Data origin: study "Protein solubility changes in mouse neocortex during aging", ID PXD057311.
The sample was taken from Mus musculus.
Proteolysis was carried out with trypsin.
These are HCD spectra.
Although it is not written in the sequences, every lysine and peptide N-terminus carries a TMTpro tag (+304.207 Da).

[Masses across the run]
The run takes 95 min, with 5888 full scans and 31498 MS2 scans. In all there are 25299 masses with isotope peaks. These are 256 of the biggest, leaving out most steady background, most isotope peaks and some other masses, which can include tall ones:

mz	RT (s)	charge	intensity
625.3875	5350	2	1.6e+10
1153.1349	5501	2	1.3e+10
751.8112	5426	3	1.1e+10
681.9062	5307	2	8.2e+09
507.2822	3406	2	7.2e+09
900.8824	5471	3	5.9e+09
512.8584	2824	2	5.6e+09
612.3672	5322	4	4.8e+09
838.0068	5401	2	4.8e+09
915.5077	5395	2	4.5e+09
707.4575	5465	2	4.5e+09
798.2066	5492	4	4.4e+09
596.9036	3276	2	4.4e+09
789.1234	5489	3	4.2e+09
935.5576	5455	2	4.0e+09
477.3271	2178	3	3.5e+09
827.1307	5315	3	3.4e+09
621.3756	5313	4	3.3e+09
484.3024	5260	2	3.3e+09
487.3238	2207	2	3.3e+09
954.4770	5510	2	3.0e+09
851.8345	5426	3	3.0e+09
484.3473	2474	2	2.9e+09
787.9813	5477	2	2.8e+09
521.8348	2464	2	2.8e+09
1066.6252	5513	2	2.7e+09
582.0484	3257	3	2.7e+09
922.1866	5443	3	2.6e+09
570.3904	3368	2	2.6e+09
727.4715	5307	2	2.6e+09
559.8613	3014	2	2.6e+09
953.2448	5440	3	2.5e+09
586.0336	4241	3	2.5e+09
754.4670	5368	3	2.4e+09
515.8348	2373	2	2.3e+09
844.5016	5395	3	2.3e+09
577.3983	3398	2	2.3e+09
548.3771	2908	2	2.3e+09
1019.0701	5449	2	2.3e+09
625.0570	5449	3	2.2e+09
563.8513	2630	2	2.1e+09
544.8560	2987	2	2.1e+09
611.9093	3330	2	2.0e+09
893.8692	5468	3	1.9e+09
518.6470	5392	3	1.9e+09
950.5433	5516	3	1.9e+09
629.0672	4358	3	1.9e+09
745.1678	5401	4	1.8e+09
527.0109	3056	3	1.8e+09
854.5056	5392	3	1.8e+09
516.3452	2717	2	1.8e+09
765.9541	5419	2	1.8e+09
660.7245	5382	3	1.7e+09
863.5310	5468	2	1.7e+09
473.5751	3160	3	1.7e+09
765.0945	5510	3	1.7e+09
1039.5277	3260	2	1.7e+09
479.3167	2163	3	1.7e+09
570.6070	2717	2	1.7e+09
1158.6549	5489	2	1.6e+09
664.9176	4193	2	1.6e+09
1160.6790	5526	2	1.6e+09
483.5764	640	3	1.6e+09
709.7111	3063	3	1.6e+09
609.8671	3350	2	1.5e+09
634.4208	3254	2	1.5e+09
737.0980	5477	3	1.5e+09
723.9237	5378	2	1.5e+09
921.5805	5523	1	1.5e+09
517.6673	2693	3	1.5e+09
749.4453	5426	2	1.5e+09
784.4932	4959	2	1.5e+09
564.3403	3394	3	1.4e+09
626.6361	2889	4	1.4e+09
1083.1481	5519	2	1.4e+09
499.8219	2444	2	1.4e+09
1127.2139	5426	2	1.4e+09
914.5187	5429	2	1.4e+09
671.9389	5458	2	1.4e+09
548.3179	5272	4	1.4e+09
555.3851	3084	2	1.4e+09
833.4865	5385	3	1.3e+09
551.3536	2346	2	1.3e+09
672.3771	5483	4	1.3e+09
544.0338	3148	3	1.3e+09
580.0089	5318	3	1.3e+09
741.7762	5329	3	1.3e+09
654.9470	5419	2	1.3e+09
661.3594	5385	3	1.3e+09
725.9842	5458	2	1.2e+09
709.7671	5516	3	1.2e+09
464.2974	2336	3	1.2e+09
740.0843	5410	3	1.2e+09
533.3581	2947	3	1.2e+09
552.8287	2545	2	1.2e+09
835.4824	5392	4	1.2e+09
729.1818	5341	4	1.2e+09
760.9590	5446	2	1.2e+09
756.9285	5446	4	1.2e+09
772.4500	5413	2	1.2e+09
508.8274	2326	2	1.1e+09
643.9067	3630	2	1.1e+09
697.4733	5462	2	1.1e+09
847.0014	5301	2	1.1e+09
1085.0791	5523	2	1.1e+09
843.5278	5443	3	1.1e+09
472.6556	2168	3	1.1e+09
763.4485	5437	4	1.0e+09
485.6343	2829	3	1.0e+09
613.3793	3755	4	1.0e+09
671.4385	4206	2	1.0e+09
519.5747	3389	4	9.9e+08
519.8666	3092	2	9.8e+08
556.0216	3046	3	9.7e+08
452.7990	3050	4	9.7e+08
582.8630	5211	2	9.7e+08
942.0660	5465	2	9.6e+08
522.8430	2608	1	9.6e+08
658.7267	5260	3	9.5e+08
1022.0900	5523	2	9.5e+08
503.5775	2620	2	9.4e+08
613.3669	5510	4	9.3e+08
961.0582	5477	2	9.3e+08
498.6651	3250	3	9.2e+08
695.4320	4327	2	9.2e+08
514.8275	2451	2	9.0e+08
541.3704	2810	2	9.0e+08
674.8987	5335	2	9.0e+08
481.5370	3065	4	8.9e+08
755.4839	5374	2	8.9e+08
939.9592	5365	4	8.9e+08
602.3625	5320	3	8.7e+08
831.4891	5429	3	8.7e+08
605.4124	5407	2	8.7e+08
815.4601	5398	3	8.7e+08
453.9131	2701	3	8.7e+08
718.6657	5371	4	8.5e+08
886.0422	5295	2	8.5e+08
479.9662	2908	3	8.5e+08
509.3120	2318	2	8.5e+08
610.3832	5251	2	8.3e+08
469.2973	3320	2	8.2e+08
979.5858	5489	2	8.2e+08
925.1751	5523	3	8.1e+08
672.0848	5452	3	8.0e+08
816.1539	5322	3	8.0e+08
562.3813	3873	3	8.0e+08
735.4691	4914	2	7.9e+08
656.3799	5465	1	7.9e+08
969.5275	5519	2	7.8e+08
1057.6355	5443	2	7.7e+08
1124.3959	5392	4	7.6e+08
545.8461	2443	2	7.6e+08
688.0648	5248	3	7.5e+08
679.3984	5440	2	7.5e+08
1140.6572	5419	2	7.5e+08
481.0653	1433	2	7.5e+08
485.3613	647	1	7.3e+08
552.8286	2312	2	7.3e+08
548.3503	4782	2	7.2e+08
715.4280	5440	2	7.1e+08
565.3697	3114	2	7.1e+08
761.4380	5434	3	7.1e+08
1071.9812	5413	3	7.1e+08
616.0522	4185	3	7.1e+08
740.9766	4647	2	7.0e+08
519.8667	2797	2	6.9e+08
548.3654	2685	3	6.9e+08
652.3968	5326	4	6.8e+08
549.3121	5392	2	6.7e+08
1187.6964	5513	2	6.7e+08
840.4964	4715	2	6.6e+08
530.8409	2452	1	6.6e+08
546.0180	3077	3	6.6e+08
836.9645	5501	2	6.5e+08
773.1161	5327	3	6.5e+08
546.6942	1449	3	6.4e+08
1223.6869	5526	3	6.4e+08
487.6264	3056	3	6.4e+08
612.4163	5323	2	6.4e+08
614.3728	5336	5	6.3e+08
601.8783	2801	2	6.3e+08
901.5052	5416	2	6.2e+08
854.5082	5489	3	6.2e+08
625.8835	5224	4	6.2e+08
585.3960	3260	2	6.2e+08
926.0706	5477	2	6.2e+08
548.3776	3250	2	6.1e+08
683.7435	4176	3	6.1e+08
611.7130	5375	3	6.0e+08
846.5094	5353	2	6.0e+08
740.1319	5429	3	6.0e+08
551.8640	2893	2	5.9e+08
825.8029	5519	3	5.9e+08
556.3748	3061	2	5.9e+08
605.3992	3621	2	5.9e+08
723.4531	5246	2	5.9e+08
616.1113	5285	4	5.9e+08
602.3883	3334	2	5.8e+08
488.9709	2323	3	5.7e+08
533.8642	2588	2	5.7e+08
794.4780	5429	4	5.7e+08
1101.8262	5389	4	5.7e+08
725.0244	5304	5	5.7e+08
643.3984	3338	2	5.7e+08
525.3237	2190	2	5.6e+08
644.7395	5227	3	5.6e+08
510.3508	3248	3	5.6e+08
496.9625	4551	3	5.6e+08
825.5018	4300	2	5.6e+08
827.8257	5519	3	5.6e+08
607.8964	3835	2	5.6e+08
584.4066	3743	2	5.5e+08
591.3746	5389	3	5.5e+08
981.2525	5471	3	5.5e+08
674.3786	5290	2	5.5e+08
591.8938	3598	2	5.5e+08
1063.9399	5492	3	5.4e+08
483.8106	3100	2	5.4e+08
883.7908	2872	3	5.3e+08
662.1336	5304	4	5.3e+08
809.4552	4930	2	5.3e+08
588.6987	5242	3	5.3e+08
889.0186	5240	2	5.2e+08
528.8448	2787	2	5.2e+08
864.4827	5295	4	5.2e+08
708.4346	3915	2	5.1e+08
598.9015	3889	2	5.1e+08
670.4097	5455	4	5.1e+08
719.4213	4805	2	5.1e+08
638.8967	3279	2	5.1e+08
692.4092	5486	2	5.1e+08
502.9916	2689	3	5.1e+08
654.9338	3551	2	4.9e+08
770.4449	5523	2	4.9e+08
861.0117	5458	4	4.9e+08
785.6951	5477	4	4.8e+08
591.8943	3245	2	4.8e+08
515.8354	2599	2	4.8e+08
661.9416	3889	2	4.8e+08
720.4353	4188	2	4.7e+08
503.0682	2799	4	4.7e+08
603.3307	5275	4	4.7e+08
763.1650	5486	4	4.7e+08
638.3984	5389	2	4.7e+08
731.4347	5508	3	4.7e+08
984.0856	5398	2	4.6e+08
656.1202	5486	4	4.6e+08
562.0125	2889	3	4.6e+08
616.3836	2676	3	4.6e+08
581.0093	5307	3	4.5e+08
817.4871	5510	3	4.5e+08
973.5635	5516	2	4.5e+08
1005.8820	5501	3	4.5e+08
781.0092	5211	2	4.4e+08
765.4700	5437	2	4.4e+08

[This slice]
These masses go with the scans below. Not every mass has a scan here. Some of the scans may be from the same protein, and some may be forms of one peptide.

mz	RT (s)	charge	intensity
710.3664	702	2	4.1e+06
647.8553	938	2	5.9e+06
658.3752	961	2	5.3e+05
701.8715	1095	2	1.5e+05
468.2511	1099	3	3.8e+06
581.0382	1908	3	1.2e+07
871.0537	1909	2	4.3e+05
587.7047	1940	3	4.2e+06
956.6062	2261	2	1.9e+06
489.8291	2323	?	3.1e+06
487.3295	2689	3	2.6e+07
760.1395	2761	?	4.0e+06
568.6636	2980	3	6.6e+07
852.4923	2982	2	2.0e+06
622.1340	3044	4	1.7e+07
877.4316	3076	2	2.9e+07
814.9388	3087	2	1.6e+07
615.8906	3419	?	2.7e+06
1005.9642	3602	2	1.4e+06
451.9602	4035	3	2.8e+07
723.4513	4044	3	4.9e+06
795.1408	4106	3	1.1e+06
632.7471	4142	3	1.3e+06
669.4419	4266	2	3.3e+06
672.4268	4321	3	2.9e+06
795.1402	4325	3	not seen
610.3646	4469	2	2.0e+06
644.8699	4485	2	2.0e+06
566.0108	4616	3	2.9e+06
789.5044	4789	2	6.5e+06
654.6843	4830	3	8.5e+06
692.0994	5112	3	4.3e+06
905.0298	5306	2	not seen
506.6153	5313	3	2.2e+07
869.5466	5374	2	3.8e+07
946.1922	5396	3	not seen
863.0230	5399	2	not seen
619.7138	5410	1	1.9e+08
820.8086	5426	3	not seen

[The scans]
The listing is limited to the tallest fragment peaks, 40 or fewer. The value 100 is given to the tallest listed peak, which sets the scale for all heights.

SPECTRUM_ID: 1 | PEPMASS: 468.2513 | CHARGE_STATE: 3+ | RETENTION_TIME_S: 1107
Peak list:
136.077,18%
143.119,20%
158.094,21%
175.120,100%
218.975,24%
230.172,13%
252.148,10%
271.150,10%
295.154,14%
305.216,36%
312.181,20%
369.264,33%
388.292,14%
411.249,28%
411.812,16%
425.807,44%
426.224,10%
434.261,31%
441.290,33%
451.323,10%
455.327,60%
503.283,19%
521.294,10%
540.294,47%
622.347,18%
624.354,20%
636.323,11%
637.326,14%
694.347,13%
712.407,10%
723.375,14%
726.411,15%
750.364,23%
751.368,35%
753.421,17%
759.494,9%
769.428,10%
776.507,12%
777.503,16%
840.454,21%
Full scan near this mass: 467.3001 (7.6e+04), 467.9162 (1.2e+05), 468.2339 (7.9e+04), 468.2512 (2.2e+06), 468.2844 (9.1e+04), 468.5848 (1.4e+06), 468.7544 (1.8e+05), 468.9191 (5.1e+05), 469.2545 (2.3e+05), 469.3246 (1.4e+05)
Interpretation: ESDGGLEVHR
Confidence: 99%
Source protein: BTB/POZ domain-containing protein KCTD3 (Kctd3, Q8BFX3)
Peak annotations:
mz,ion
175.120,y1+ +R
312.181,y2+ +H
411.249,y3+ +V
540.294,y4+ +E
434.261,b1+ +E
521.294,b2+ +S
636.323,b3+ +D
750.364,b5+ +GG
158.094,y1-NH3+
295.154,y2-NH3+
503.283,b2-H2O+
305.216,intact tag

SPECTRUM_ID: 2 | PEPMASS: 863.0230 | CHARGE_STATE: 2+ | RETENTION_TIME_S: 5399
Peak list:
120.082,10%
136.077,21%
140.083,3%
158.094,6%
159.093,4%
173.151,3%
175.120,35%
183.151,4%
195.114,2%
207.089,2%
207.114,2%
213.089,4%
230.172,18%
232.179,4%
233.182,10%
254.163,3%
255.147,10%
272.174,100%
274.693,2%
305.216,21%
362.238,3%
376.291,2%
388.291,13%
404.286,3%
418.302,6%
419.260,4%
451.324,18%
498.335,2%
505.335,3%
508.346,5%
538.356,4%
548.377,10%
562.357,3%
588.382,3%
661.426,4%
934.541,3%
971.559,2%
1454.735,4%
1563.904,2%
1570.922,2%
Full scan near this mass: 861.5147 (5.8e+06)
Interpretation: GGPGPTLSFVGK
Confidence: 90%
Source protein: Telomerase RNA component interacting RNase (Trir, Q9D735)
Peak annotations:
mz,ion
451.324,y1+ +K
508.346,y2+ +G
362.238,b1+ +G
419.260,b2+ +G
971.559,b8+
120.082,imm(F)
305.216,intact tag

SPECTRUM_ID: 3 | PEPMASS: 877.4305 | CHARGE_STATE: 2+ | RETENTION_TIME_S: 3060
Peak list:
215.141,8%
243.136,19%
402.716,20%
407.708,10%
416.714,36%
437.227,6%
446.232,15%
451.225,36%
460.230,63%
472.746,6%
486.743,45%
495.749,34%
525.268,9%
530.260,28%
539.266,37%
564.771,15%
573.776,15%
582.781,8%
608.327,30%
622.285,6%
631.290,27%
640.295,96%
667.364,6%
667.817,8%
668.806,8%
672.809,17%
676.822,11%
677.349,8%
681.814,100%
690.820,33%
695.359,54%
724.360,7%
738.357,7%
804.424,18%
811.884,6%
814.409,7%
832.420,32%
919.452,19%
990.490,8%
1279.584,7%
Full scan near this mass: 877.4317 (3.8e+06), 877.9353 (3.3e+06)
Interpretation: SSESHSASSDTIEL
Confidence: 99%
Source protein: Proline-rich transmembrane protein 3 (Prrt3, Q6PE13)
Peak annotations:
mz,ion
530.260,y10++
573.776,y11++ +S
681.814,y13++ +SE
608.327,b3+ +SSE
695.359,b4+ +S
832.420,b5+ +H
919.452,b6+ +S
990.490,b7+ +A
495.749,b7++
539.266,b8++ +S
582.781,b9++ +S
1279.584,b10+ +D
640.295,b10++
690.820,b11++ +T
811.884,b13++ +IE
243.136,y2-H2O+
564.771,y11-H2O++
672.809,y13-H2O++
677.349,b4-H2O+
814.409,b5-H2O+
486.743,b7-H2O++
631.290,b10-H2O++
738.357,b12-H2O++
667.364,a4+
804.424,a5+
215.141,int(TI)

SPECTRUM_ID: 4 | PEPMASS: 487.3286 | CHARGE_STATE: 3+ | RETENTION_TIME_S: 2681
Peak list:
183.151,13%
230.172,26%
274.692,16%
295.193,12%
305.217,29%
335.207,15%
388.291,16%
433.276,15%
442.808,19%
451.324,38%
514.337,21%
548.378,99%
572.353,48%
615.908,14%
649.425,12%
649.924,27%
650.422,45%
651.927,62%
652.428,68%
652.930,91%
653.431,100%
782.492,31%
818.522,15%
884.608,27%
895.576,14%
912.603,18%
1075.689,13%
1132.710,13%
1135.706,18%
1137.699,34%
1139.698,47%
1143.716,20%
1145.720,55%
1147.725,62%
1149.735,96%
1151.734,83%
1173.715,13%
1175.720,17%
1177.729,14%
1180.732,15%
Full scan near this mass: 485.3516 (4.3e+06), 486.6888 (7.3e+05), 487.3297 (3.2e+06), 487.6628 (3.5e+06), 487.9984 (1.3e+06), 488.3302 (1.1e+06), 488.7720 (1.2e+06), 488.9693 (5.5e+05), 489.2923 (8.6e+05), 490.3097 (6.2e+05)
Interpretation: QRPLLPK
Confidence: 98%
Source protein: Protein kinase C binding protein 1 (Zmynd8, Q80Y82)
Peak annotations:
mz,ion
451.324,y1+ +K
548.378,y2+ +P
274.692,y2++
433.276,b1+ +Q
295.193,b2++ +R
912.603,b5+ +PLL
572.353,b2-NH3+
335.207,b3-NH3++
782.492,b4-NH3+
895.576,b5-NH3+
884.608,a5+
305.217,intact tag

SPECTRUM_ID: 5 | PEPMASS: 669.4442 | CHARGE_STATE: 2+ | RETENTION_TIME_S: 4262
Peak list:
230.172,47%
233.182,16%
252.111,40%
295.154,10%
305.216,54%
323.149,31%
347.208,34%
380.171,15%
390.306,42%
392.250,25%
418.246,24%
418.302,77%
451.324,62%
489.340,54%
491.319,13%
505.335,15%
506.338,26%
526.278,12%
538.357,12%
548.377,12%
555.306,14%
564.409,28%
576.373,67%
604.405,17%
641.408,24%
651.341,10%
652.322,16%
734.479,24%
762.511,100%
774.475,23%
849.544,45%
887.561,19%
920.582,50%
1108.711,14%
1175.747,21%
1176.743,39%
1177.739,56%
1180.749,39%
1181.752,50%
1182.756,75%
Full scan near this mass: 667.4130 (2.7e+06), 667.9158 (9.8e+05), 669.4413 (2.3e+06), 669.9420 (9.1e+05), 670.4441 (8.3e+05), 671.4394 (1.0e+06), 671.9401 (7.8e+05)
Interpretation: IASPTLK
Confidence: 80%
Source protein: Alpha-L-iduronidase (Idua, P48441), if the peptide is right
Peak annotations:
mz,ion
451.324,y1+ +K
564.409,y2+ +L
762.511,y4+ +PT
849.544,y5+ +S
920.582,y6+ +A
418.302,b1+ +I
489.340,b2+ +A
576.373,b3+ +S
774.475,b5+ +PT
887.561,b6+ +L
390.306,a1+
548.377,a3+
305.216,intact tag

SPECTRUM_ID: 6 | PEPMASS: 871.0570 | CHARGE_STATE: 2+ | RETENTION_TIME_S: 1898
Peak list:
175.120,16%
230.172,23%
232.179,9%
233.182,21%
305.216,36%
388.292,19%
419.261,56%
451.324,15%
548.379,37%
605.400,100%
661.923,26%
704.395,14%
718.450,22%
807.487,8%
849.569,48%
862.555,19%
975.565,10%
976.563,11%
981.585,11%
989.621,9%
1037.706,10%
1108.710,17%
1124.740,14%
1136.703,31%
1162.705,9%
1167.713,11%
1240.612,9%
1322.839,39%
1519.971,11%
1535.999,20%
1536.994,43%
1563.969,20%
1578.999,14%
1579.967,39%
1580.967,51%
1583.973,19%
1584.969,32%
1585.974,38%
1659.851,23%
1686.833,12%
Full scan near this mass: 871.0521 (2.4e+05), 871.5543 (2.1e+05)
Interpretation: NPTSKPGK
Confidence: 90%
Source protein: Transient receptor potential cation channel subfamily V member 2 (Trpv2, Q9WTR1)
Peak annotations:
mz,ion
451.324,y1+ +K
605.400,y3+ +PG
1037.706,y4+ +K
1124.740,y5+ +S
1322.839,y7+ +PT
661.923,y7++
419.261,b1+ +N
704.395,b4+ +PTS
1136.703,b5+ +K
1108.710,a5+
718.450,int(PTSK)
305.216,intact tag

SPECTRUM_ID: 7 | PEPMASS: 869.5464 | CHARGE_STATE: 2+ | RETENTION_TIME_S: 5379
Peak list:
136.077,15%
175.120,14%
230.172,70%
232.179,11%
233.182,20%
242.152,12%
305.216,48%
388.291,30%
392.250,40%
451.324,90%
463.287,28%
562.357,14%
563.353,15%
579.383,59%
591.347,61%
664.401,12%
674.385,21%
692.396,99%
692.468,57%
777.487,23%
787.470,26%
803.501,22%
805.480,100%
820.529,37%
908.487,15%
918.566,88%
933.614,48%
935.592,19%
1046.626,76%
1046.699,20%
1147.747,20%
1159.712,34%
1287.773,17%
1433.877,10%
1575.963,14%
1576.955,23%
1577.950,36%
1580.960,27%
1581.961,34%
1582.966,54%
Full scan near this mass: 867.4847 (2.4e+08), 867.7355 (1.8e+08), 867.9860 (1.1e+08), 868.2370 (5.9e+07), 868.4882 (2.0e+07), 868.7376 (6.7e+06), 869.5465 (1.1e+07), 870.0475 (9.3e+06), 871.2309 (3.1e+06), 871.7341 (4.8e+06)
Interpretation: SAQTILQLQK
Confidence: 99%
Source protein: Transmembrane and coiled-coil domains protein 1 (Tmcc1, Q69ZZ6)
Peak annotations:
mz,ion
451.324,y1+ +K
579.383,y2+ +Q
692.468,y3+ +L
820.529,y4+ +Q
933.614,y5+ +L
1046.699,y6+ +I
1147.747,y7+ +T
392.250,b1+ +S
463.287,b2+ +A
591.347,b3+ +Q
692.396,b4+ +T
805.480,b5+ +I
918.566,b6+ +L
1046.626,b7+ +Q
1159.712,b8+ +L
1287.773,b9+ +Q
562.357,y2-NH3+
803.501,y4-NH3+
674.385,b4-H2O+
787.470,b5-H2O+
563.353,a3+
664.401,a4+
777.487,a5+
242.152,int(LQ)
305.216,intact tag

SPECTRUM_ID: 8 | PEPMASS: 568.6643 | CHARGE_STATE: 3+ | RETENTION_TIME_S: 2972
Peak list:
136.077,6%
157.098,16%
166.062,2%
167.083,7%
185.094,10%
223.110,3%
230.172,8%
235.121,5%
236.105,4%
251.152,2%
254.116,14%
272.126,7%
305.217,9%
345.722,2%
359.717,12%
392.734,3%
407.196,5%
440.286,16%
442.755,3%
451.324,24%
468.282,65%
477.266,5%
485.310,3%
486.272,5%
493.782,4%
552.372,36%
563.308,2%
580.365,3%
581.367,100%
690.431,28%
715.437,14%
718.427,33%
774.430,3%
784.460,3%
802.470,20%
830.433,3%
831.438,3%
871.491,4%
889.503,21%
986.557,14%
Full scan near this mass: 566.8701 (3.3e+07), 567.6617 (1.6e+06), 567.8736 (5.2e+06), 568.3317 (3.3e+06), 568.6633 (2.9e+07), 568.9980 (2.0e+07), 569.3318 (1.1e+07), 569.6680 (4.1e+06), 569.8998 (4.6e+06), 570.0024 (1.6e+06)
Interpretation: YLHPSSYTK
Confidence: 99%
Source protein: Cullin-2 (Cul2, Q9D4H8)
Peak annotations:
mz,ion
451.324,y1+ +K
552.372,y2+ +T
715.437,y3+ +Y
802.470,y4+ +S
889.503,y5+ +S
986.557,y6+ +P
493.782,y6++
468.282,b1+ +Y
581.367,b2+ +L
718.427,b3+ +H
359.717,b3++
784.460,y4-H2O+
392.734,y4-H2O++
871.491,y5-H2O+
442.755,b5-H2O++
486.272,b6-H2O++
440.286,a1+
690.431,a3+
157.098,int(PS-CO)
167.083,int(PS-H2O)
185.094,int(PS)
235.121,int(HP)
251.152,int(LH)
254.116,int(PSS-H2O)
272.126,int(PSS)
136.077,imm(Y)
305.217,intact tag

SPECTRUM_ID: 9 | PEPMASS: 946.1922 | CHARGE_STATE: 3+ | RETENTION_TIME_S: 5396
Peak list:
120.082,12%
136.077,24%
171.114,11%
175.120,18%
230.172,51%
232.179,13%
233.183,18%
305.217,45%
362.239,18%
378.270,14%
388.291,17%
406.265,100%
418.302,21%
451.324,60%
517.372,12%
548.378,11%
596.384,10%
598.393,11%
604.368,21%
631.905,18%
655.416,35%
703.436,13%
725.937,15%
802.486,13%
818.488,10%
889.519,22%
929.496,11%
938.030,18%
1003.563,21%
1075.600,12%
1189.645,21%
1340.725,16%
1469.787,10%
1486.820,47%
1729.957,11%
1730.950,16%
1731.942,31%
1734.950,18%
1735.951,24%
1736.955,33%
Interpretation: LVTEMGTYATQSALSSSRPTK
Confidence: 40%
Source protein: Coatomer subunit beta (Copb1, Q9JIF7), if the peptide is right
Peak annotations:
mz,ion
451.324,y1+ +K
418.302,b1+ +L
517.372,b2+ +V
136.077,imm(Y)
305.217,intact tag

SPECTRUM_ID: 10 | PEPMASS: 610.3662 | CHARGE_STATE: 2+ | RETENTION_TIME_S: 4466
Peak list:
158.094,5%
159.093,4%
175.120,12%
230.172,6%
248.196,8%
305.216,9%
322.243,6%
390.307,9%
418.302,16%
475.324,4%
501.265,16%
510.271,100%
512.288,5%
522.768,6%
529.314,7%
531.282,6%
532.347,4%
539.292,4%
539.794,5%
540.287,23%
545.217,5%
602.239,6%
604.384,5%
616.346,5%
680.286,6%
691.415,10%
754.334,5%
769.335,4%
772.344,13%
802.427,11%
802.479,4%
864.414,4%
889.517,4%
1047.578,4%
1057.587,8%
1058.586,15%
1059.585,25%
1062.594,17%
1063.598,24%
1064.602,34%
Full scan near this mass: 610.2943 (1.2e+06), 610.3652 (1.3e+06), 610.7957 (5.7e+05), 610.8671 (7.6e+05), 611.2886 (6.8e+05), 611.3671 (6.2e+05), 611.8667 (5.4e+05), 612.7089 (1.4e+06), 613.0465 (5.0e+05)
Interpretation: IWSPTVGR
Confidence: 85%
Source protein: Transmembrane protein 131 (Tmem131, O70472)
Peak annotations:
mz,ion
175.120,y1+ +R
529.314,y5+
616.346,y6+ +S
802.427,y7+ +W
418.302,b1+ +I
604.384,b2+ +W
691.415,b3+ +S
889.517,b5+ +PT
158.094,y1-NH3+
512.288,y5-NH3+
390.307,a1+
159.093,imm(W)
305.216,intact tag

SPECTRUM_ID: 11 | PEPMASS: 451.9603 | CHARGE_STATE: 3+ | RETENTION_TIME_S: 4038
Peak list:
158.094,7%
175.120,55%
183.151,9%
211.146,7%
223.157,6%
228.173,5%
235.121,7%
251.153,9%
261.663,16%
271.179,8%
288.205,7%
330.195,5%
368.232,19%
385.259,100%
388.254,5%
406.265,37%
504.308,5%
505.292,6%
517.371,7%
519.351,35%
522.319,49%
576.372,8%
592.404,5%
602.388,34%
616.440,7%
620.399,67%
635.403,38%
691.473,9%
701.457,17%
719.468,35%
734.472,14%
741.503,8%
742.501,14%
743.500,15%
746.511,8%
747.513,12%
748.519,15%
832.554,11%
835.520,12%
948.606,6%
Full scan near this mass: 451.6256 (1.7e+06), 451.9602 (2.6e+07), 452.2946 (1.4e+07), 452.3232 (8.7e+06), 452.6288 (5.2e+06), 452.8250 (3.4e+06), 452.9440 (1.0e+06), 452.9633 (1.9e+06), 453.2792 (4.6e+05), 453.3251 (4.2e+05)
Interpretation: TLTVLHPLR
Confidence: 99%
Source protein: Protein YIPF5 (Yipf5, Q9EQQ2)
Peak annotations:
mz,ion
175.120,y1+ +R
288.205,y2+ +L
385.259,y3+ +P
522.319,y4+ +H
261.663,y4++
635.403,y5+ +L
734.472,y6+ +V
835.520,y7+ +T
948.606,y8+ +L
406.265,b1+ +T
519.351,b2+ +L
620.399,b3+ +T
719.468,b4+ +V
832.554,b5+ +L
158.094,y1-NH3+
271.179,y2-NH3+
368.232,y3-NH3+
504.308,y4-H2O+
505.292,y4-NH3+
602.388,b3-H2O+
701.457,b4-H2O+
592.404,a3+
691.473,a4+
183.151,int(PL-CO)
211.146,int(PL)
223.157,int(LH-CO)
235.121,int(HP)
251.153,int(LH)

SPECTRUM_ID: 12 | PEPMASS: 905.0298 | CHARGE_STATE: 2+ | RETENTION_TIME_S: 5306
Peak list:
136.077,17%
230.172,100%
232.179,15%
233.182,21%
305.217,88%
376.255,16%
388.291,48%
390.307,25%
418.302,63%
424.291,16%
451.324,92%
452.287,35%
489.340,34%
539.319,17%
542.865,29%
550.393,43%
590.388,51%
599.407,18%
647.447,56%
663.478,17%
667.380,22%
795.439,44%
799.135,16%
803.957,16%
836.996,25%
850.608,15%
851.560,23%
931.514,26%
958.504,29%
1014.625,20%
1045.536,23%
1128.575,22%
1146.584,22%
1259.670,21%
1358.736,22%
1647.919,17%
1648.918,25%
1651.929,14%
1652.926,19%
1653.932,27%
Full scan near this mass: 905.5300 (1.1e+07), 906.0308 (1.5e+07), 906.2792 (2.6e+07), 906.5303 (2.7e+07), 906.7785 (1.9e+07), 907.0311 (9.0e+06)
Interpretation: FSQQYSTIVK
Confidence: 99%
Source protein: Microtubule-actin cross-linking factor 1, isoforms 1/2/3/4 (Macf1, Q9QXZ0)
Peak annotations:
mz,ion
451.324,y1+ +K
550.393,y2+ +V
663.478,y3+ +I
851.560,y5+ +ST
1014.625,y6+ +Y
452.287,b1+ +F
539.319,b2+ +S
667.380,b3+ +Q
795.439,b4+ +Q
958.504,b5+ +Y
1045.536,b6+ +S
1146.584,b7+ +T
1259.670,b8+ +I
1358.736,b9+ +V
1128.575,b7-H2O+
424.291,a1+
136.077,imm(Y)
305.217,intact tag

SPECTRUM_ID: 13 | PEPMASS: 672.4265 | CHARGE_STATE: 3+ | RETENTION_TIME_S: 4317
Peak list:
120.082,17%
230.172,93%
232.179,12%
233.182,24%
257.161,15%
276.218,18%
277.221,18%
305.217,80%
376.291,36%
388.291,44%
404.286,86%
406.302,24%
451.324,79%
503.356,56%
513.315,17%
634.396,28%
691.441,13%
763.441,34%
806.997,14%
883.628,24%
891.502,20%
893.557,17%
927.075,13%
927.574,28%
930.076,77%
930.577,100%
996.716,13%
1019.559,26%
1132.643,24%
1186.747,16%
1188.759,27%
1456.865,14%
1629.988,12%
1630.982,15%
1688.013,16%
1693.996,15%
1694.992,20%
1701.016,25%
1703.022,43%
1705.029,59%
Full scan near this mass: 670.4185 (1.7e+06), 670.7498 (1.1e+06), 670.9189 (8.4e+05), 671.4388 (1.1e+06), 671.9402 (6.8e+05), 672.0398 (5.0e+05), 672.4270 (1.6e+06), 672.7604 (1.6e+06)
Interpretation: VVMEQQLKK
Confidence: 99%
Source protein: Phosphatidylinositide phosphatase SAC2 (Inpp5f, Q8CDA1)
Peak annotations:
mz,ion
451.324,y1+ +K
883.628,y2+ +K
996.716,y3+ +L
691.441,y6++ +EQQ
404.286,b1+ +V
503.356,b2+ +V
634.396,b3+ +M
763.441,b4+ +E
891.502,b5+ +Q
1019.559,b6+ +Q
1132.643,b7+ +L
376.291,a1+
305.217,intact tag

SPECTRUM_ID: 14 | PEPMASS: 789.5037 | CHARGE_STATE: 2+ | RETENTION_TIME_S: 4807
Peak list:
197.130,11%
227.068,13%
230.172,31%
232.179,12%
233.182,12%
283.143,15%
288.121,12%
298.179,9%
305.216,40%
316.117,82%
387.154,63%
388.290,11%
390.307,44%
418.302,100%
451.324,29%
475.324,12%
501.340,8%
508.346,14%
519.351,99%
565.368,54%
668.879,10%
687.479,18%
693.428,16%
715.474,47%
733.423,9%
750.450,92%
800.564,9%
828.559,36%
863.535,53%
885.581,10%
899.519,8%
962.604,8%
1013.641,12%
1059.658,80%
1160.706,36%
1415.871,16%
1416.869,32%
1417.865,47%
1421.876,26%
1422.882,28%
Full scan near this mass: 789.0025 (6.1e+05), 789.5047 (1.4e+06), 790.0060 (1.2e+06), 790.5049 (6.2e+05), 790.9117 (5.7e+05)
Interpretation: ITPVIGQGGK
Confidence: 99%
Source protein: High affinity cAMP-specific and IBMX-insensitive 3',5'-cyclic phosphodiesterase 8B (Pde8b, E9Q4S1)
Peak annotations:
mz,ion
451.324,y1+ +K
508.346,y2+ +G
565.368,y3+ +G
693.428,y4+ +Q
750.450,y5+ +G
863.535,y6+ +I
962.604,y7+ +V
1059.658,y8+ +P
1160.706,y9+ +T
418.302,b1+ +I
519.351,b2+ +T
715.474,b4+ +PV
828.559,b5+ +I
885.581,b6+ +G
1013.641,b7+ +Q
733.423,y5-NH3+
501.340,b2-H2O+
390.307,a1+
687.479,a4+
800.564,a5+
197.130,int(PV)
298.179,int(TPV)
305.216,intact tag

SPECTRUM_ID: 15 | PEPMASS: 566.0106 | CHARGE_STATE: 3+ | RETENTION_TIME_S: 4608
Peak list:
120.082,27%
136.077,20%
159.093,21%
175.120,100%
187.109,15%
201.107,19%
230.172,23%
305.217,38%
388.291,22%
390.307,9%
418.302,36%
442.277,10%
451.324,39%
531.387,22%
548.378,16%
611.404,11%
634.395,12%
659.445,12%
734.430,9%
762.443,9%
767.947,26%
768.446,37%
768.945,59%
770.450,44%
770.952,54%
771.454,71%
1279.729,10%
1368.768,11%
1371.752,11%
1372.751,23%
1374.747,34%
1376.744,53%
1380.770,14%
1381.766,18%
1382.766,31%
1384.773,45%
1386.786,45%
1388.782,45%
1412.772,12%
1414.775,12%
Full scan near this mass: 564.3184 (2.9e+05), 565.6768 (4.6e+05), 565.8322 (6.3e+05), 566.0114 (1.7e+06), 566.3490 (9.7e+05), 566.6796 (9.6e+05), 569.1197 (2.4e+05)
Interpretation: LLQEKWDR
Confidence: 45%
Source protein: Transient receptor potential cation channel subfamily V member 2 (Trpv2, Q9WTR1), if the peptide is right
Peak annotations:
mz,ion
175.120,y1+ +R
418.302,b1+ +L
531.387,b2+ +L
659.445,b3+ +Q
771.454,b4-NH3+
390.307,a1+
159.093,imm(W)
305.217,intact tag

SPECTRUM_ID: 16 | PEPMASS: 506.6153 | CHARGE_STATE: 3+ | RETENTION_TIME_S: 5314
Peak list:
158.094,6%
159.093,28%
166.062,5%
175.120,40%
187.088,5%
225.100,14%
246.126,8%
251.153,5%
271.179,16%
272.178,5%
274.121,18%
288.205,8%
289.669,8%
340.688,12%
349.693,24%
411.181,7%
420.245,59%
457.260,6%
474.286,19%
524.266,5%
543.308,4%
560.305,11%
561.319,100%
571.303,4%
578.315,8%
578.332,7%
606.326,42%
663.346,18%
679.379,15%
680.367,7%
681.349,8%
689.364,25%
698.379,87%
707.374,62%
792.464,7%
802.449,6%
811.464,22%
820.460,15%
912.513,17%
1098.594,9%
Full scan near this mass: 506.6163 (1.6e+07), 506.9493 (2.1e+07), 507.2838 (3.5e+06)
Interpretation: DWTIHSWIR
Confidence: 99%
Source protein: Small ribosomal subunit protein mS27 (Mrps27, Q8BK72)
Peak annotations:
mz,ion
175.120,y1+ +R
288.205,y2+ +I
474.286,y3+ +W
561.319,y4+ +S
698.379,y5+ +H
349.693,y5++
811.464,y6+ +I
912.513,y7+ +T
1098.594,y8+ +W
420.245,b1+ +D
606.326,b2+ +W
707.374,b3+ +T
820.460,b4+ +I
158.094,y1-NH3+
271.179,y2-NH3+
457.260,y3-NH3+
543.308,y4-H2O+
680.367,y5-H2O+
681.349,y5-NH3+
340.688,y5-H2O++
689.364,b3-H2O+
802.449,b4-H2O+
578.332,a2+
679.379,a3+
792.464,a4+
225.100,int(HS)
246.126,int(SW-CO)
251.153,int(IH)
274.121,int(SW)
411.181,int(HSW)
524.266,int(IHSW)
159.093,imm(W)

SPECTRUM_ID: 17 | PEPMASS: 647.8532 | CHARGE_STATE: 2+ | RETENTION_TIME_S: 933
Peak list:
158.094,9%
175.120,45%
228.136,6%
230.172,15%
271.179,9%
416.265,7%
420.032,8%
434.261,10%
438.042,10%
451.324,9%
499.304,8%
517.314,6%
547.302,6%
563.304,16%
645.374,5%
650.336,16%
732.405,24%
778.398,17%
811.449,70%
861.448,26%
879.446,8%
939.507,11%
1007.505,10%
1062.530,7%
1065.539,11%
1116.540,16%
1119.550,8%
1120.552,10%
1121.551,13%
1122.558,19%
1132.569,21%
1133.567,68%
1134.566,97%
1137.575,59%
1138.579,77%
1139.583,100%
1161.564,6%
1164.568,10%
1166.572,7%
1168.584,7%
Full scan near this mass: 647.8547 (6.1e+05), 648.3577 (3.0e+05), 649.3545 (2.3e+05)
Interpretation: EESQTQIR
Confidence: 99%
Source protein: Liprin-alpha-3 (Ppfia3, P60469)
Peak annotations:
mz,ion
175.120,y1+ +R
416.265,y3+ +QI
517.314,y4+ +T
645.374,y5+ +Q
732.405,y6+ +S
861.448,y7+ +E
434.261,b1+ +E
563.304,b2+ +E
650.336,b3+ +S
778.398,b4+ +Q
879.446,b5+ +T
1007.505,b6+ +Q
158.094,y1-NH3+
271.179,y2-NH3+
499.304,y4-H2O+

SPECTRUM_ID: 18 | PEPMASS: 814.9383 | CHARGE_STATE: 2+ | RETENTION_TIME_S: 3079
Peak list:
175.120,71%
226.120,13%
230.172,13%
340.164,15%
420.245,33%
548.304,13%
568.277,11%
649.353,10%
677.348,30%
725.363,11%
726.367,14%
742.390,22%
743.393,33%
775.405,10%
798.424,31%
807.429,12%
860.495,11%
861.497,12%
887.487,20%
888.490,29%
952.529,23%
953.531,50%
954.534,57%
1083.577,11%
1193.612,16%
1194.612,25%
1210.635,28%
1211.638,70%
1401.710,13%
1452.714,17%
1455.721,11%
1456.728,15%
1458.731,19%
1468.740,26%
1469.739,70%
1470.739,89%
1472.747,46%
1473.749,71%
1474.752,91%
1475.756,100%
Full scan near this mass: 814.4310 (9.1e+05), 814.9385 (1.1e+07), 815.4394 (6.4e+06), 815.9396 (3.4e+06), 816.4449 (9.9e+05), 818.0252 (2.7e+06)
Interpretation: DQEPIPQNIDR
Confidence: 99%
Source protein: Microtubule-actin cross-linking factor 1, isoforms 1/2/3/4 (Macf1, Q9QXZ0)
Peak annotations:
mz,ion
175.120,y1+ +R
742.390,y6+
952.529,y8+ +PI
420.245,b1+ +D
548.304,b2+ +Q
677.348,b3+ +E
887.487,b5+ +PI
725.363,y6-NH3+
649.353,a3+

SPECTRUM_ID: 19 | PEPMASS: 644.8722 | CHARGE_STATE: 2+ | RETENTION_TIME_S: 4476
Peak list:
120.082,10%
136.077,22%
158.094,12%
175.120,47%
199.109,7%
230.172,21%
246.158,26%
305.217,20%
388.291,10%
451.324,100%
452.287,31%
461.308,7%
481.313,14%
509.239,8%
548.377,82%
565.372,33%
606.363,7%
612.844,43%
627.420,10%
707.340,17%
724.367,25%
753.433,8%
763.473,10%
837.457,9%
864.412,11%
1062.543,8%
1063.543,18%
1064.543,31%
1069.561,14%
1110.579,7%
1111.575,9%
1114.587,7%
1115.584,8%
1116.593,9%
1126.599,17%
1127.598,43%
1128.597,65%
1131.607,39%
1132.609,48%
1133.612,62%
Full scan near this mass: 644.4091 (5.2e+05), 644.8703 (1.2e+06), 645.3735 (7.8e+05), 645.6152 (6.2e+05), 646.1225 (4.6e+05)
Interpretation: FIPTYTSR
Confidence: 98%
Source protein: PAN2-PAN3 deadenylation complex catalytic subunit Pan2 (Pan2, Q8BGF7)
Peak annotations:
mz,ion
175.120,y1+ +R
724.367,y6+
837.457,y7+ +I
452.287,b1+ +F
565.372,b2+ +I
763.473,b4+ +PT
158.094,y1-NH3+
509.239,y4-NH3+
707.340,y6-NH3+
120.082,imm(F)
136.077,imm(Y)
305.217,intact tag

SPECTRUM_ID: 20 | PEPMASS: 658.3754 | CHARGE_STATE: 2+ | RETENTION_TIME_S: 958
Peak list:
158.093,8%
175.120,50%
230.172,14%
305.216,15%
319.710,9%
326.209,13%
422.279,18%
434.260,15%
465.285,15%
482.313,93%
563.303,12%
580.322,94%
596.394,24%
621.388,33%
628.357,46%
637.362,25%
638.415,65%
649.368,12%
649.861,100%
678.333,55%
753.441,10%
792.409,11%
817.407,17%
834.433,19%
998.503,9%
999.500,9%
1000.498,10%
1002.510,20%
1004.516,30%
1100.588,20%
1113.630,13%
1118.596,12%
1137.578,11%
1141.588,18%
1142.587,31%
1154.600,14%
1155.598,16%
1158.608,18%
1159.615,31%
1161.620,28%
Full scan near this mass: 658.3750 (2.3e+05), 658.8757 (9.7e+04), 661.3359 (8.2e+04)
Interpretation: EEDRPPLR
Confidence: 98%
Source protein: Coatomer subunit beta (Copb1, Q9JIF7)
Peak annotations:
mz,ion
175.120,y1+ +R
482.313,y4+ +PPL
638.415,y5+ +R
319.710,y5++
753.441,y6+ +D
434.260,b1+ +E
563.303,b2+ +E
678.333,b3+ +D
834.433,b4+ +R
158.093,y1-NH3+
465.285,y4-NH3+
621.388,y5-NH3+
817.407,b4-NH3+
649.368,parent-H2O++
649.861,parent-NH3++
305.216,intact tag

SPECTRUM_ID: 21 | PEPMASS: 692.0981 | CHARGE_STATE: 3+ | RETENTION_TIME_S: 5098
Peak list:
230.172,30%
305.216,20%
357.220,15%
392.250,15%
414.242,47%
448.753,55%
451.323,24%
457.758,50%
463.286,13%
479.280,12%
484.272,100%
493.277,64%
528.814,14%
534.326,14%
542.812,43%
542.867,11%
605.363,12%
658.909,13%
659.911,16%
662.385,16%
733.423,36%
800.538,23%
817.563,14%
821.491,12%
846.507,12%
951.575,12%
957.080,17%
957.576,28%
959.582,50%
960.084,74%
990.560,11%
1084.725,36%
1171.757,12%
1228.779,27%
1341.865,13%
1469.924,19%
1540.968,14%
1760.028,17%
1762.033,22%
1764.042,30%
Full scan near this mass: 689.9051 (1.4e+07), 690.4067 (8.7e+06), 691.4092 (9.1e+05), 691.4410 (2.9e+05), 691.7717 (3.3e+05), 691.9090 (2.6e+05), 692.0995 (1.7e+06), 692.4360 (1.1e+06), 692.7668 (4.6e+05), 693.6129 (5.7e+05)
Interpretation: SAAAGALGSPGLPLRK
Confidence: 99%
Source protein: Liprin-alpha-3 (Ppfia3, P60469)
Peak annotations:
mz,ion
451.323,y1+ +K
817.563,y4+ +PLR
1084.725,y7+ +PGL
542.867,y7++
1171.757,y8+ +S
1228.779,y9+ +G
1341.865,y10+ +L
1469.924,y12+ +GA
1540.968,y13+ +A
392.250,b1+ +S
463.286,b2+ +A
534.326,b3+ +A
605.363,b4+ +A
662.385,b5+ +G
733.423,b6+ +A
846.507,b7+ +L
990.560,b9+ +GS
800.538,y4-NH3+
305.216,intact tag

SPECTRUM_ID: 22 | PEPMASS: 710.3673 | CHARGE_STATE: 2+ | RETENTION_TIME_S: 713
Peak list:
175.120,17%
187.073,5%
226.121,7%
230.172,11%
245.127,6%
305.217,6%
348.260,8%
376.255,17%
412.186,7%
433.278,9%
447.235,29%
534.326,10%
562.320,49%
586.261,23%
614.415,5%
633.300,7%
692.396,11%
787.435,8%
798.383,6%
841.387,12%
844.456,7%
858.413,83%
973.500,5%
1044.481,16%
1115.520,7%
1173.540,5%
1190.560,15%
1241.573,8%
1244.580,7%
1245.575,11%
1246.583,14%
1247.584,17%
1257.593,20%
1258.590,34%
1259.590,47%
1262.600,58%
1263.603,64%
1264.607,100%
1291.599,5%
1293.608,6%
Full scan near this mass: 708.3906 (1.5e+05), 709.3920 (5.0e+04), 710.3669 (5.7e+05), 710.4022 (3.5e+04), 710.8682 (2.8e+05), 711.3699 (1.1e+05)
Interpretation: AGEPQGEGQSR
Confidence: 99%
Source protein: Proline-rich transmembrane protein 3 (Prrt3, Q6PE13)
Peak annotations:
mz,ion
175.120,y1+ +R
447.235,y4+ +GQS
633.300,y6+ +GE
858.413,y8+ +PQ
1044.481,y10+ +GE
376.255,b1+ +A
433.278,b2+ +G
562.320,b3+ +E
787.435,b5+ +PQ
844.456,b6+ +G
973.500,b7+ +E
245.127,y2-NH3+
841.387,y8-NH3+
348.260,a1+
534.326,a3+
412.186,int(GEPQ)
305.217,intact tag

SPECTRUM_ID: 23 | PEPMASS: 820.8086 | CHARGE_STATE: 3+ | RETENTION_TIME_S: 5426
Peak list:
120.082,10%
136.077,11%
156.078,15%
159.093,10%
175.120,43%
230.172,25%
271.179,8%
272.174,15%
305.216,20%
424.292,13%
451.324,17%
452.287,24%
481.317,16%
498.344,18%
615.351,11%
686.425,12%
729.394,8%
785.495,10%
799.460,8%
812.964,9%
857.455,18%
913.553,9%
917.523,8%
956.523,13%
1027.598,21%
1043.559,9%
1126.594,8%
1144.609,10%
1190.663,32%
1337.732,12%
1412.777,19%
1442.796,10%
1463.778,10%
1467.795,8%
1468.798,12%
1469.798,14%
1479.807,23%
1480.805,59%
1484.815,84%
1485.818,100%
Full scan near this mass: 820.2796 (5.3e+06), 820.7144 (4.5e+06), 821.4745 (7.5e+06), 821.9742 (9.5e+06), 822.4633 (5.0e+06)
Interpretation: MTHNALENINVIGQGLK
Confidence: 60%
Source protein: Transmembrane and coiled-coil domains protein 1 (Tmcc1, Q69ZZ6), if the peptide is right
Peak annotations:
mz,ion
451.324,y1+ +K
305.216,intact tag

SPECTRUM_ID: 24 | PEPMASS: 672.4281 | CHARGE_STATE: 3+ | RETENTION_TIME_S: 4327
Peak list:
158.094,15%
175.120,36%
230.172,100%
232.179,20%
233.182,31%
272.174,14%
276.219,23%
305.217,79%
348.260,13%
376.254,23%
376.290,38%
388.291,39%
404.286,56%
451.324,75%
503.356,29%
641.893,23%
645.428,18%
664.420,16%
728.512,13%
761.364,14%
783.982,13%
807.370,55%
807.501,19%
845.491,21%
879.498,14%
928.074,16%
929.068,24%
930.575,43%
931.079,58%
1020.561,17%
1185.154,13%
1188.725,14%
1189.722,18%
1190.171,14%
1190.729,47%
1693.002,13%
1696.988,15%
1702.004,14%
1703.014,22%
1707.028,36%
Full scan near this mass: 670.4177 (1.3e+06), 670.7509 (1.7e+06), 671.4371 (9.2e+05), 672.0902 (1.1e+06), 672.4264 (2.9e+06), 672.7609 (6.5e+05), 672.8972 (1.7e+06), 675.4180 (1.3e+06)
Same precursor as scan 13 and at about the same time. Recurring here: that scan's b1+, b2+ and y1+.
Interpretation: VVMEQQLKK
Confidence: 90%
Source protein: Phosphatidylinositide phosphatase SAC2 (Inpp5f, Q8CDA1)
Peak annotations:
mz,ion
451.324,y1+ +K
404.286,b1+ +V
503.356,b2+ +V
376.290,a1+
305.217,intact tag

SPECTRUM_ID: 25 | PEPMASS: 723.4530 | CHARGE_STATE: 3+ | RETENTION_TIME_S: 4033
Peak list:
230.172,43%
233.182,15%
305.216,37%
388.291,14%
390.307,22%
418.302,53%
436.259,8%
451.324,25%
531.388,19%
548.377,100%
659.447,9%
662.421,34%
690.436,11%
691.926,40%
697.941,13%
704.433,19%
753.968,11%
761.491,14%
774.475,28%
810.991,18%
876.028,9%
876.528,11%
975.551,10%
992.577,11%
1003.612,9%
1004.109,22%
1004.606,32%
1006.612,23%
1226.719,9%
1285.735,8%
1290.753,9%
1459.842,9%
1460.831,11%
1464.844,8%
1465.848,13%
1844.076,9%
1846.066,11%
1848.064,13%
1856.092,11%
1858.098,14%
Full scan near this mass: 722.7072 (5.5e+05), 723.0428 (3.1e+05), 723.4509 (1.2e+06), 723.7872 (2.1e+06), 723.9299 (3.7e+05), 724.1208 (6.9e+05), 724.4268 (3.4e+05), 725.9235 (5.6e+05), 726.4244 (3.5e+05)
Interpretation: IIQDSNKVNPK
Confidence: 99%
Source protein: Dedicator of cytokinesis protein 10 (Dock10, Q8BZN6)
Peak annotations:
mz,ion
451.324,y1+ +K
548.377,y2+ +P
662.421,y3+ +N
761.491,y4+ +V
697.941,y7++ +SNK
876.028,y10++ +IQD
418.302,b1+ +I
531.388,b2+ +I
659.447,b3+ +Q
774.475,b4+ +D
975.551,b6+ +SN
704.433,b7++ +K
753.968,b8++ +V
810.991,b9++ +N
390.307,a1+
305.216,intact tag
876.528,y10++ isotope

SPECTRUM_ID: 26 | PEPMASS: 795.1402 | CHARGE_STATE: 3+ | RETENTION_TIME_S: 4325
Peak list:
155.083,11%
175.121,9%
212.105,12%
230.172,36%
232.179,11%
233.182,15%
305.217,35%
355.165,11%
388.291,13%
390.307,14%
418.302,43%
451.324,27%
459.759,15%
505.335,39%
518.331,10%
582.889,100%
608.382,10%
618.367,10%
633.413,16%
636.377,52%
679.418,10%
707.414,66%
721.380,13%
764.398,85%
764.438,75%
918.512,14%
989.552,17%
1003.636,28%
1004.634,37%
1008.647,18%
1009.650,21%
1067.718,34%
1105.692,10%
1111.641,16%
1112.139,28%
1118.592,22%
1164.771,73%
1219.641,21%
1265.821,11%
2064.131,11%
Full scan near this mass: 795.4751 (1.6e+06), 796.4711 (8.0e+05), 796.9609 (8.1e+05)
Interpretation: LSMAGPGAETPPSKK
Confidence: 99%
Source protein: Neuronal tyrosine-phosphorylated phosphoinositide-3-kinase adapter 1 (Nyap1, Q6PFX7)
Peak annotations:
mz,ion
451.324,y1+ +K
1067.718,y4+ +PSK
1164.771,y5+ +P
582.889,y5++
1265.821,y6+ +T
633.413,y6++
418.302,b1+ +L
505.335,b2+ +S
636.377,b3+ +M
707.414,b4+ +A
764.438,b5+ +G
918.512,b7+ +PG
989.552,b8+ +A
1118.592,b9+ +E
1219.641,b10+ +T
618.367,b3-H2O+
390.307,a1+
608.382,a3+
679.418,a4+
155.083,int(GP)
212.105,int(GPG)
355.165,int(PGAE)
305.217,intact tag

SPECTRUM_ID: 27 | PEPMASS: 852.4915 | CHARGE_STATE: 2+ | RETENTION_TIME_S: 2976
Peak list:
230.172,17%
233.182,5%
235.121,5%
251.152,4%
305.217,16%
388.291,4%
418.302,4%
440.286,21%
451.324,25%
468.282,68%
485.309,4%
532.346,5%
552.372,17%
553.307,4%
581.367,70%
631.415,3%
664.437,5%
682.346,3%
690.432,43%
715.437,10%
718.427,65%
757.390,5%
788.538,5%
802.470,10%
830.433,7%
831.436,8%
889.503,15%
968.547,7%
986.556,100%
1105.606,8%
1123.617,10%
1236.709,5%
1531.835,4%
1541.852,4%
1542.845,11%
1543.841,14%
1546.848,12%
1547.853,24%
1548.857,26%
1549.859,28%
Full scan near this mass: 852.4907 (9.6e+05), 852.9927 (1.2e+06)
The same neutral mass as scan 8, in a different charge state and at about the same time. Shared peaks include that scan's b2+, b3+, y1+, y2+, y3+, y4+, y5+ and y6+.
Interpretation: YLHPSSYTK
Confidence: 99%
Source protein: Cullin-2 (Cul2, Q9D4H8)
Peak annotations:
mz,ion
451.324,y1+ +K
552.372,y2+ +T
715.437,y3+ +Y
802.470,y4+ +S
889.503,y5+ +S
986.556,y6+ +P
1123.617,y7+ +H
1236.709,y8+ +L
468.282,b1+ +Y
581.367,b2+ +L
718.427,b3+ +H
968.547,y6-H2O+
1105.606,y7-H2O+
553.307,y7-H2O++
440.286,a1+
690.432,a3+
235.121,int(HP)
251.152,int(LH)
305.217,intact tag

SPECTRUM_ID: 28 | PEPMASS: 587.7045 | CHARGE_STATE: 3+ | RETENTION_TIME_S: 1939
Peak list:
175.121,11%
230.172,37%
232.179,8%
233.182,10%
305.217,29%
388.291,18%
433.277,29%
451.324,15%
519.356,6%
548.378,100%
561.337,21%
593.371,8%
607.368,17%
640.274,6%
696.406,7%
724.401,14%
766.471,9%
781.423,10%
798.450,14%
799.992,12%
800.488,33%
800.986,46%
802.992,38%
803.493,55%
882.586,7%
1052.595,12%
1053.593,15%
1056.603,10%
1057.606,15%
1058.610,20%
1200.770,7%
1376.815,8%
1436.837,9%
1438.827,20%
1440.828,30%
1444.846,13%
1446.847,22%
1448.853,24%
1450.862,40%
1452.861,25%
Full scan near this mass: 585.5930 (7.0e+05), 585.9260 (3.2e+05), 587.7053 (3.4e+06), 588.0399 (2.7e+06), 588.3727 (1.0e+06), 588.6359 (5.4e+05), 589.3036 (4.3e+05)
Interpretation: QQYGKPK
Confidence: 99%
Source protein: Voltage-dependent L-type calcium channel subunit alpha-1C (Cacna1c, Q01815)
Peak annotations:
mz,ion
451.324,y1+ +K
548.378,y2+ +P
519.356,y4++ +GK
1200.770,y5+ +Y
433.277,b1+ +Q
561.337,b2+ +Q
724.401,b3+ +Y
781.423,b4+ +G
607.368,b5++ +K
696.406,a3+
305.217,intact tag

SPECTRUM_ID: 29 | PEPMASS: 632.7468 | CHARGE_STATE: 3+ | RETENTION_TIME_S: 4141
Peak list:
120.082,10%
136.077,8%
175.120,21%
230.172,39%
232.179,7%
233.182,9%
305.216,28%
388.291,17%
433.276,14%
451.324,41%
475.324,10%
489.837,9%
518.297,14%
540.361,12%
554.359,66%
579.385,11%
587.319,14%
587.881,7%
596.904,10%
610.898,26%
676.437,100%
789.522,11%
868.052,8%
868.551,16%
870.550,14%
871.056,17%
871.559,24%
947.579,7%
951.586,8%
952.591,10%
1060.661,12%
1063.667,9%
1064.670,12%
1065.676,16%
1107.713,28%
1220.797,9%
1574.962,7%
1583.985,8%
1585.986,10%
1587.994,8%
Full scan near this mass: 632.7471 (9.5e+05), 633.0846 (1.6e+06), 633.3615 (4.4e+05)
Interpretation: QKLEIPQK
Confidence: 99%
Source protein: G patch domain-containing protein 1 (Gpatch1, Q9DBM1)
Peak annotations:
mz,ion
451.324,y1+ +K
579.385,y2+ +Q
676.437,y3+ +P
789.522,y4+ +I
433.276,b1+ +Q
489.837,b3++ +KL
1107.713,b4+ +E
554.359,b4++
1220.797,b5+ +I
610.898,b5++
305.216,intact tag

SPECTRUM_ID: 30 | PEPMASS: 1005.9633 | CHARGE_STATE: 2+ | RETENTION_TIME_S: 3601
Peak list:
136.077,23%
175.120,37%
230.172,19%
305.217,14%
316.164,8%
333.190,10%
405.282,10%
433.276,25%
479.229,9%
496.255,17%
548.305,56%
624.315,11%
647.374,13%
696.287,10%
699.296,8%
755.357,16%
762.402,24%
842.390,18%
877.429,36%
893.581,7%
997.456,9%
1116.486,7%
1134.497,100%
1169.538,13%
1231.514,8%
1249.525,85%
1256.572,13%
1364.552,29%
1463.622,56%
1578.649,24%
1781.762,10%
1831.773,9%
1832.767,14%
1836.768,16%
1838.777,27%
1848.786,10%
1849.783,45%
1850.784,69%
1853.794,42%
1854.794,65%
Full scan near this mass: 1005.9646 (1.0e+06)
Interpretation: QDVDDEYSMQYSAR
Confidence: 99%
Source protein: SWI/SNF-related matrix-associated actin-dependent regulator of chromatin subfamily A member 2 (Smarca2, Q6DIC0)
Peak annotations:
mz,ion
175.120,y1+ +R
333.190,y3+ +SA
496.255,y4+ +Y
624.315,y5+ +Q
755.357,y6+ +M
842.390,y7+ +S
1134.497,y9+ +EY
1249.525,y10+ +D
1364.552,y11+ +D
1463.622,y12+ +V
1578.649,y13+ +D
433.276,b1+ +Q
548.305,b2+ +D
647.374,b3+ +V
762.402,b4+ +D
877.429,b5+ +D
1169.538,b7+ +EY
1256.572,b8+ +S
316.164,y3-NH3+
479.229,y4-NH3+
1116.486,y9-H2O+
1231.514,y10-H2O+
405.282,a1+
997.456,parent-NH3++
136.077,imm(Y)
305.217,intact tag

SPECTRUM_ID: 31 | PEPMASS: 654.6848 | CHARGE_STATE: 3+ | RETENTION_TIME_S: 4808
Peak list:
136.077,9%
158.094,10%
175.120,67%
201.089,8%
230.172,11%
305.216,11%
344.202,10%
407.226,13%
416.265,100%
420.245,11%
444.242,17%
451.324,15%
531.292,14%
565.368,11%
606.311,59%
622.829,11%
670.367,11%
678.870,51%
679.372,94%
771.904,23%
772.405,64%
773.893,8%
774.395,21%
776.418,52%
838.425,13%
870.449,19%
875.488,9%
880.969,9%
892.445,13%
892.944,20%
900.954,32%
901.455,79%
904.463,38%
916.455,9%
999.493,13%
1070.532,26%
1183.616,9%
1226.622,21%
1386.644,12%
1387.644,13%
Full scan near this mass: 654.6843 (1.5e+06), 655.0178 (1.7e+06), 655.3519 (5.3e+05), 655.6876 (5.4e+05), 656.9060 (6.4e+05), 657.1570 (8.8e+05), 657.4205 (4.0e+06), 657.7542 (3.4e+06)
Interpretation: DADIGVAEAERDAGIR
Confidence: 99%
Source protein: Flotillin-2 (Flot2, Q60634)
Peak annotations:
mz,ion
175.120,y1+ +R
416.265,y4+ +AGI
531.292,y5+ +D
344.202,y6++ +R
444.242,y8++ +AE
678.870,y13++
771.904,y15++ +AD
420.245,b1+ +D
606.311,b3+ +AD
776.418,b5+ +IG
875.488,b6+ +V
773.893,b12++
158.094,y1-NH3+
670.367,y6-NH3+
870.449,y8-NH3+
999.493,y9-NH3+
1070.532,y10-NH3+
1226.622,y12-NH3+
201.089,int(AE)
305.216,intact tag

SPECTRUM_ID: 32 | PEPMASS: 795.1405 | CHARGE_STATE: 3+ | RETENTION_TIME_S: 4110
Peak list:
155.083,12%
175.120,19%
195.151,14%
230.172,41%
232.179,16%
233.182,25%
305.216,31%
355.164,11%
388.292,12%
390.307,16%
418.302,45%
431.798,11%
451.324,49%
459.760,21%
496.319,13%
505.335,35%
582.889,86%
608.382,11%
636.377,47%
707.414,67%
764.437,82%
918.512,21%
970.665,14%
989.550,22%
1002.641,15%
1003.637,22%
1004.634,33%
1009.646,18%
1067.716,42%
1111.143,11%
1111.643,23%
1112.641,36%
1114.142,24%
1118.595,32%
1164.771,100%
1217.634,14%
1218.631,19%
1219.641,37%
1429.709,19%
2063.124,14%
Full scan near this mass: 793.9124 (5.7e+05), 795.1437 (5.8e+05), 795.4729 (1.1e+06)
Same precursor as scan 26, but 4 min earlier. Shared peaks include scan 26's b7+, b8+, b9+, b10+, y1+, y4+, y5+ and y5++.
Interpretation: LSMAGPGAETPPSKK
Confidence: 99%
Source protein: Neuronal tyrosine-phosphorylated phosphoinositide-3-kinase adapter 1 (Nyap1, Q6PFX7)
Peak annotations:
mz,ion
451.324,y1+ +K
970.665,y3+ +SK
1067.716,y4+ +P
1164.771,y5+ +P
582.889,y5++
418.302,b1+ +L
505.335,b2+ +S
636.377,b3+ +M
707.414,b4+ +A
764.437,b5+ +G
918.512,b7+ +PG
989.550,b8+ +A
1118.595,b9+ +E
1219.641,b10+ +T
390.307,a1+
608.382,a3+
155.083,int(GP)
355.164,int(PGAE)
305.216,intact tag

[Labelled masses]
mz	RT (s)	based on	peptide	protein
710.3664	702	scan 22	AGEPQGEGQSR	Prrt3
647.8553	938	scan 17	EESQTQIR	Ppfia3
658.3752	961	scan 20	EEDRPPLR	Copb1
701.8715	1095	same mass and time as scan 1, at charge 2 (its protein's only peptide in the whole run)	ESDGGLEVHR	Kctd3 (rests on one peptide)
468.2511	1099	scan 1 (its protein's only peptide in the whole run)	ESDGGLEVHR	Kctd3 (rests on one peptide)
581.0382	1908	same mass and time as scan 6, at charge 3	NPTSKPGK	Trpv2
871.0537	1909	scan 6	NPTSKPGK	Trpv2
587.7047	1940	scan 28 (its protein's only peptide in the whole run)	QQYGKPK	Cacna1c (rests on one peptide)
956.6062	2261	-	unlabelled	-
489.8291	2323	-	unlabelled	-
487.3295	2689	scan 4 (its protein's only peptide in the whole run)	QRPLLPK	Zmynd8 (rests on one peptide)
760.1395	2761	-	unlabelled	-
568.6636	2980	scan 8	YLHPSSYTK	Cul2
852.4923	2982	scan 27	YLHPSSYTK	Cul2
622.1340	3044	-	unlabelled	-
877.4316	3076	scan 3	SSESHSASSDTIEL	Prrt3
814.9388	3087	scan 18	DQEPIPQNIDR	Macf1
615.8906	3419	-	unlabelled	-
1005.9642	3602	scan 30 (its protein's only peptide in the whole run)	QDVDDEYSMQYSAR	Smarca2 (rests on one peptide)
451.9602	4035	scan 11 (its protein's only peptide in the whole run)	TLTVLHPLR	Yipf5 (rests on one peptide)
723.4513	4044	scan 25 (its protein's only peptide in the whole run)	IIQDSNKVNPK	Dock10 (rests on one peptide)
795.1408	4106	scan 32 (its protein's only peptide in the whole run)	LSMAGPGAETPPSKK	Nyap1 (rests on one peptide)
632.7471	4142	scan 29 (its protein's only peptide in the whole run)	QKLEIPQK	Gpatch1 (rests on one peptide)
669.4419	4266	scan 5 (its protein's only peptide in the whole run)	IASPTLK (uncertain)	Idua, if the peptide is right (rests on one peptide)
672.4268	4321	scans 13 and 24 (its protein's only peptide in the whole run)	VVMEQQLKK	Inpp5f (rests on one peptide)
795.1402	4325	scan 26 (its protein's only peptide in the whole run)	LSMAGPGAETPPSKK	Nyap1 (rests on one peptide)
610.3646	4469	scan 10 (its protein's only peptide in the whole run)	IWSPTVGR	Tmem131 (rests on one peptide)
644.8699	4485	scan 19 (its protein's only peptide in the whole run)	FIPTYTSR	Pan2 (rests on one peptide)
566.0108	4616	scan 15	LLQEKWDR (only a guess)	Trpv2, if the peptide is right
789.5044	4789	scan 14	ITPVIGQGGK	Pde8b
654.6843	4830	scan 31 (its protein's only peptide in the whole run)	DADIGVAEAERDAGIR	Flot2 (rests on one peptide)
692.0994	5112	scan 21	SAAAGALGSPGLPLRK	Ppfia3
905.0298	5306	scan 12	FSQQYSTIVK	Macf1
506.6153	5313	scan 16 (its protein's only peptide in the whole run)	DWTIHSWIR	Mrps27 (rests on one peptide)
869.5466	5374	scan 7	SAQTILQLQK	Tmcc1
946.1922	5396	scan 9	LVTEMGTYATQSALSSSRPTK (only a guess)	Copb1, if the peptide is right
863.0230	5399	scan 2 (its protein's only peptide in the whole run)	GGPGPTLSFVGK	Trir (rests on one peptide)
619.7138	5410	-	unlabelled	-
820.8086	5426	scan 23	MTHNALENINVIGQGLK (uncertain)	Tmcc1, if the peptide is right

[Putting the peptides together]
- Scans 3 and 22: 2 peptides of Proline-rich transmembrane protein 3 (Prrt3, Q6PE13). These scans cover residues 945-955 and 958-971 of its 971 residues.
- Scans 12 and 18: 2 peptides of Microtubule-actin cross-linking factor 1, isoforms 1/2/3/4 (Macf1, Q9QXZ0). These scans cover residues 1339-1348 and 6861-6871 of its 7354 residues.
- Scans 17 and 21: 2 peptides of Liprin-alpha-3 (Ppfia3, P60469). These scans cover residues 1029-1036 and 1156-1171 of its 1194 residues.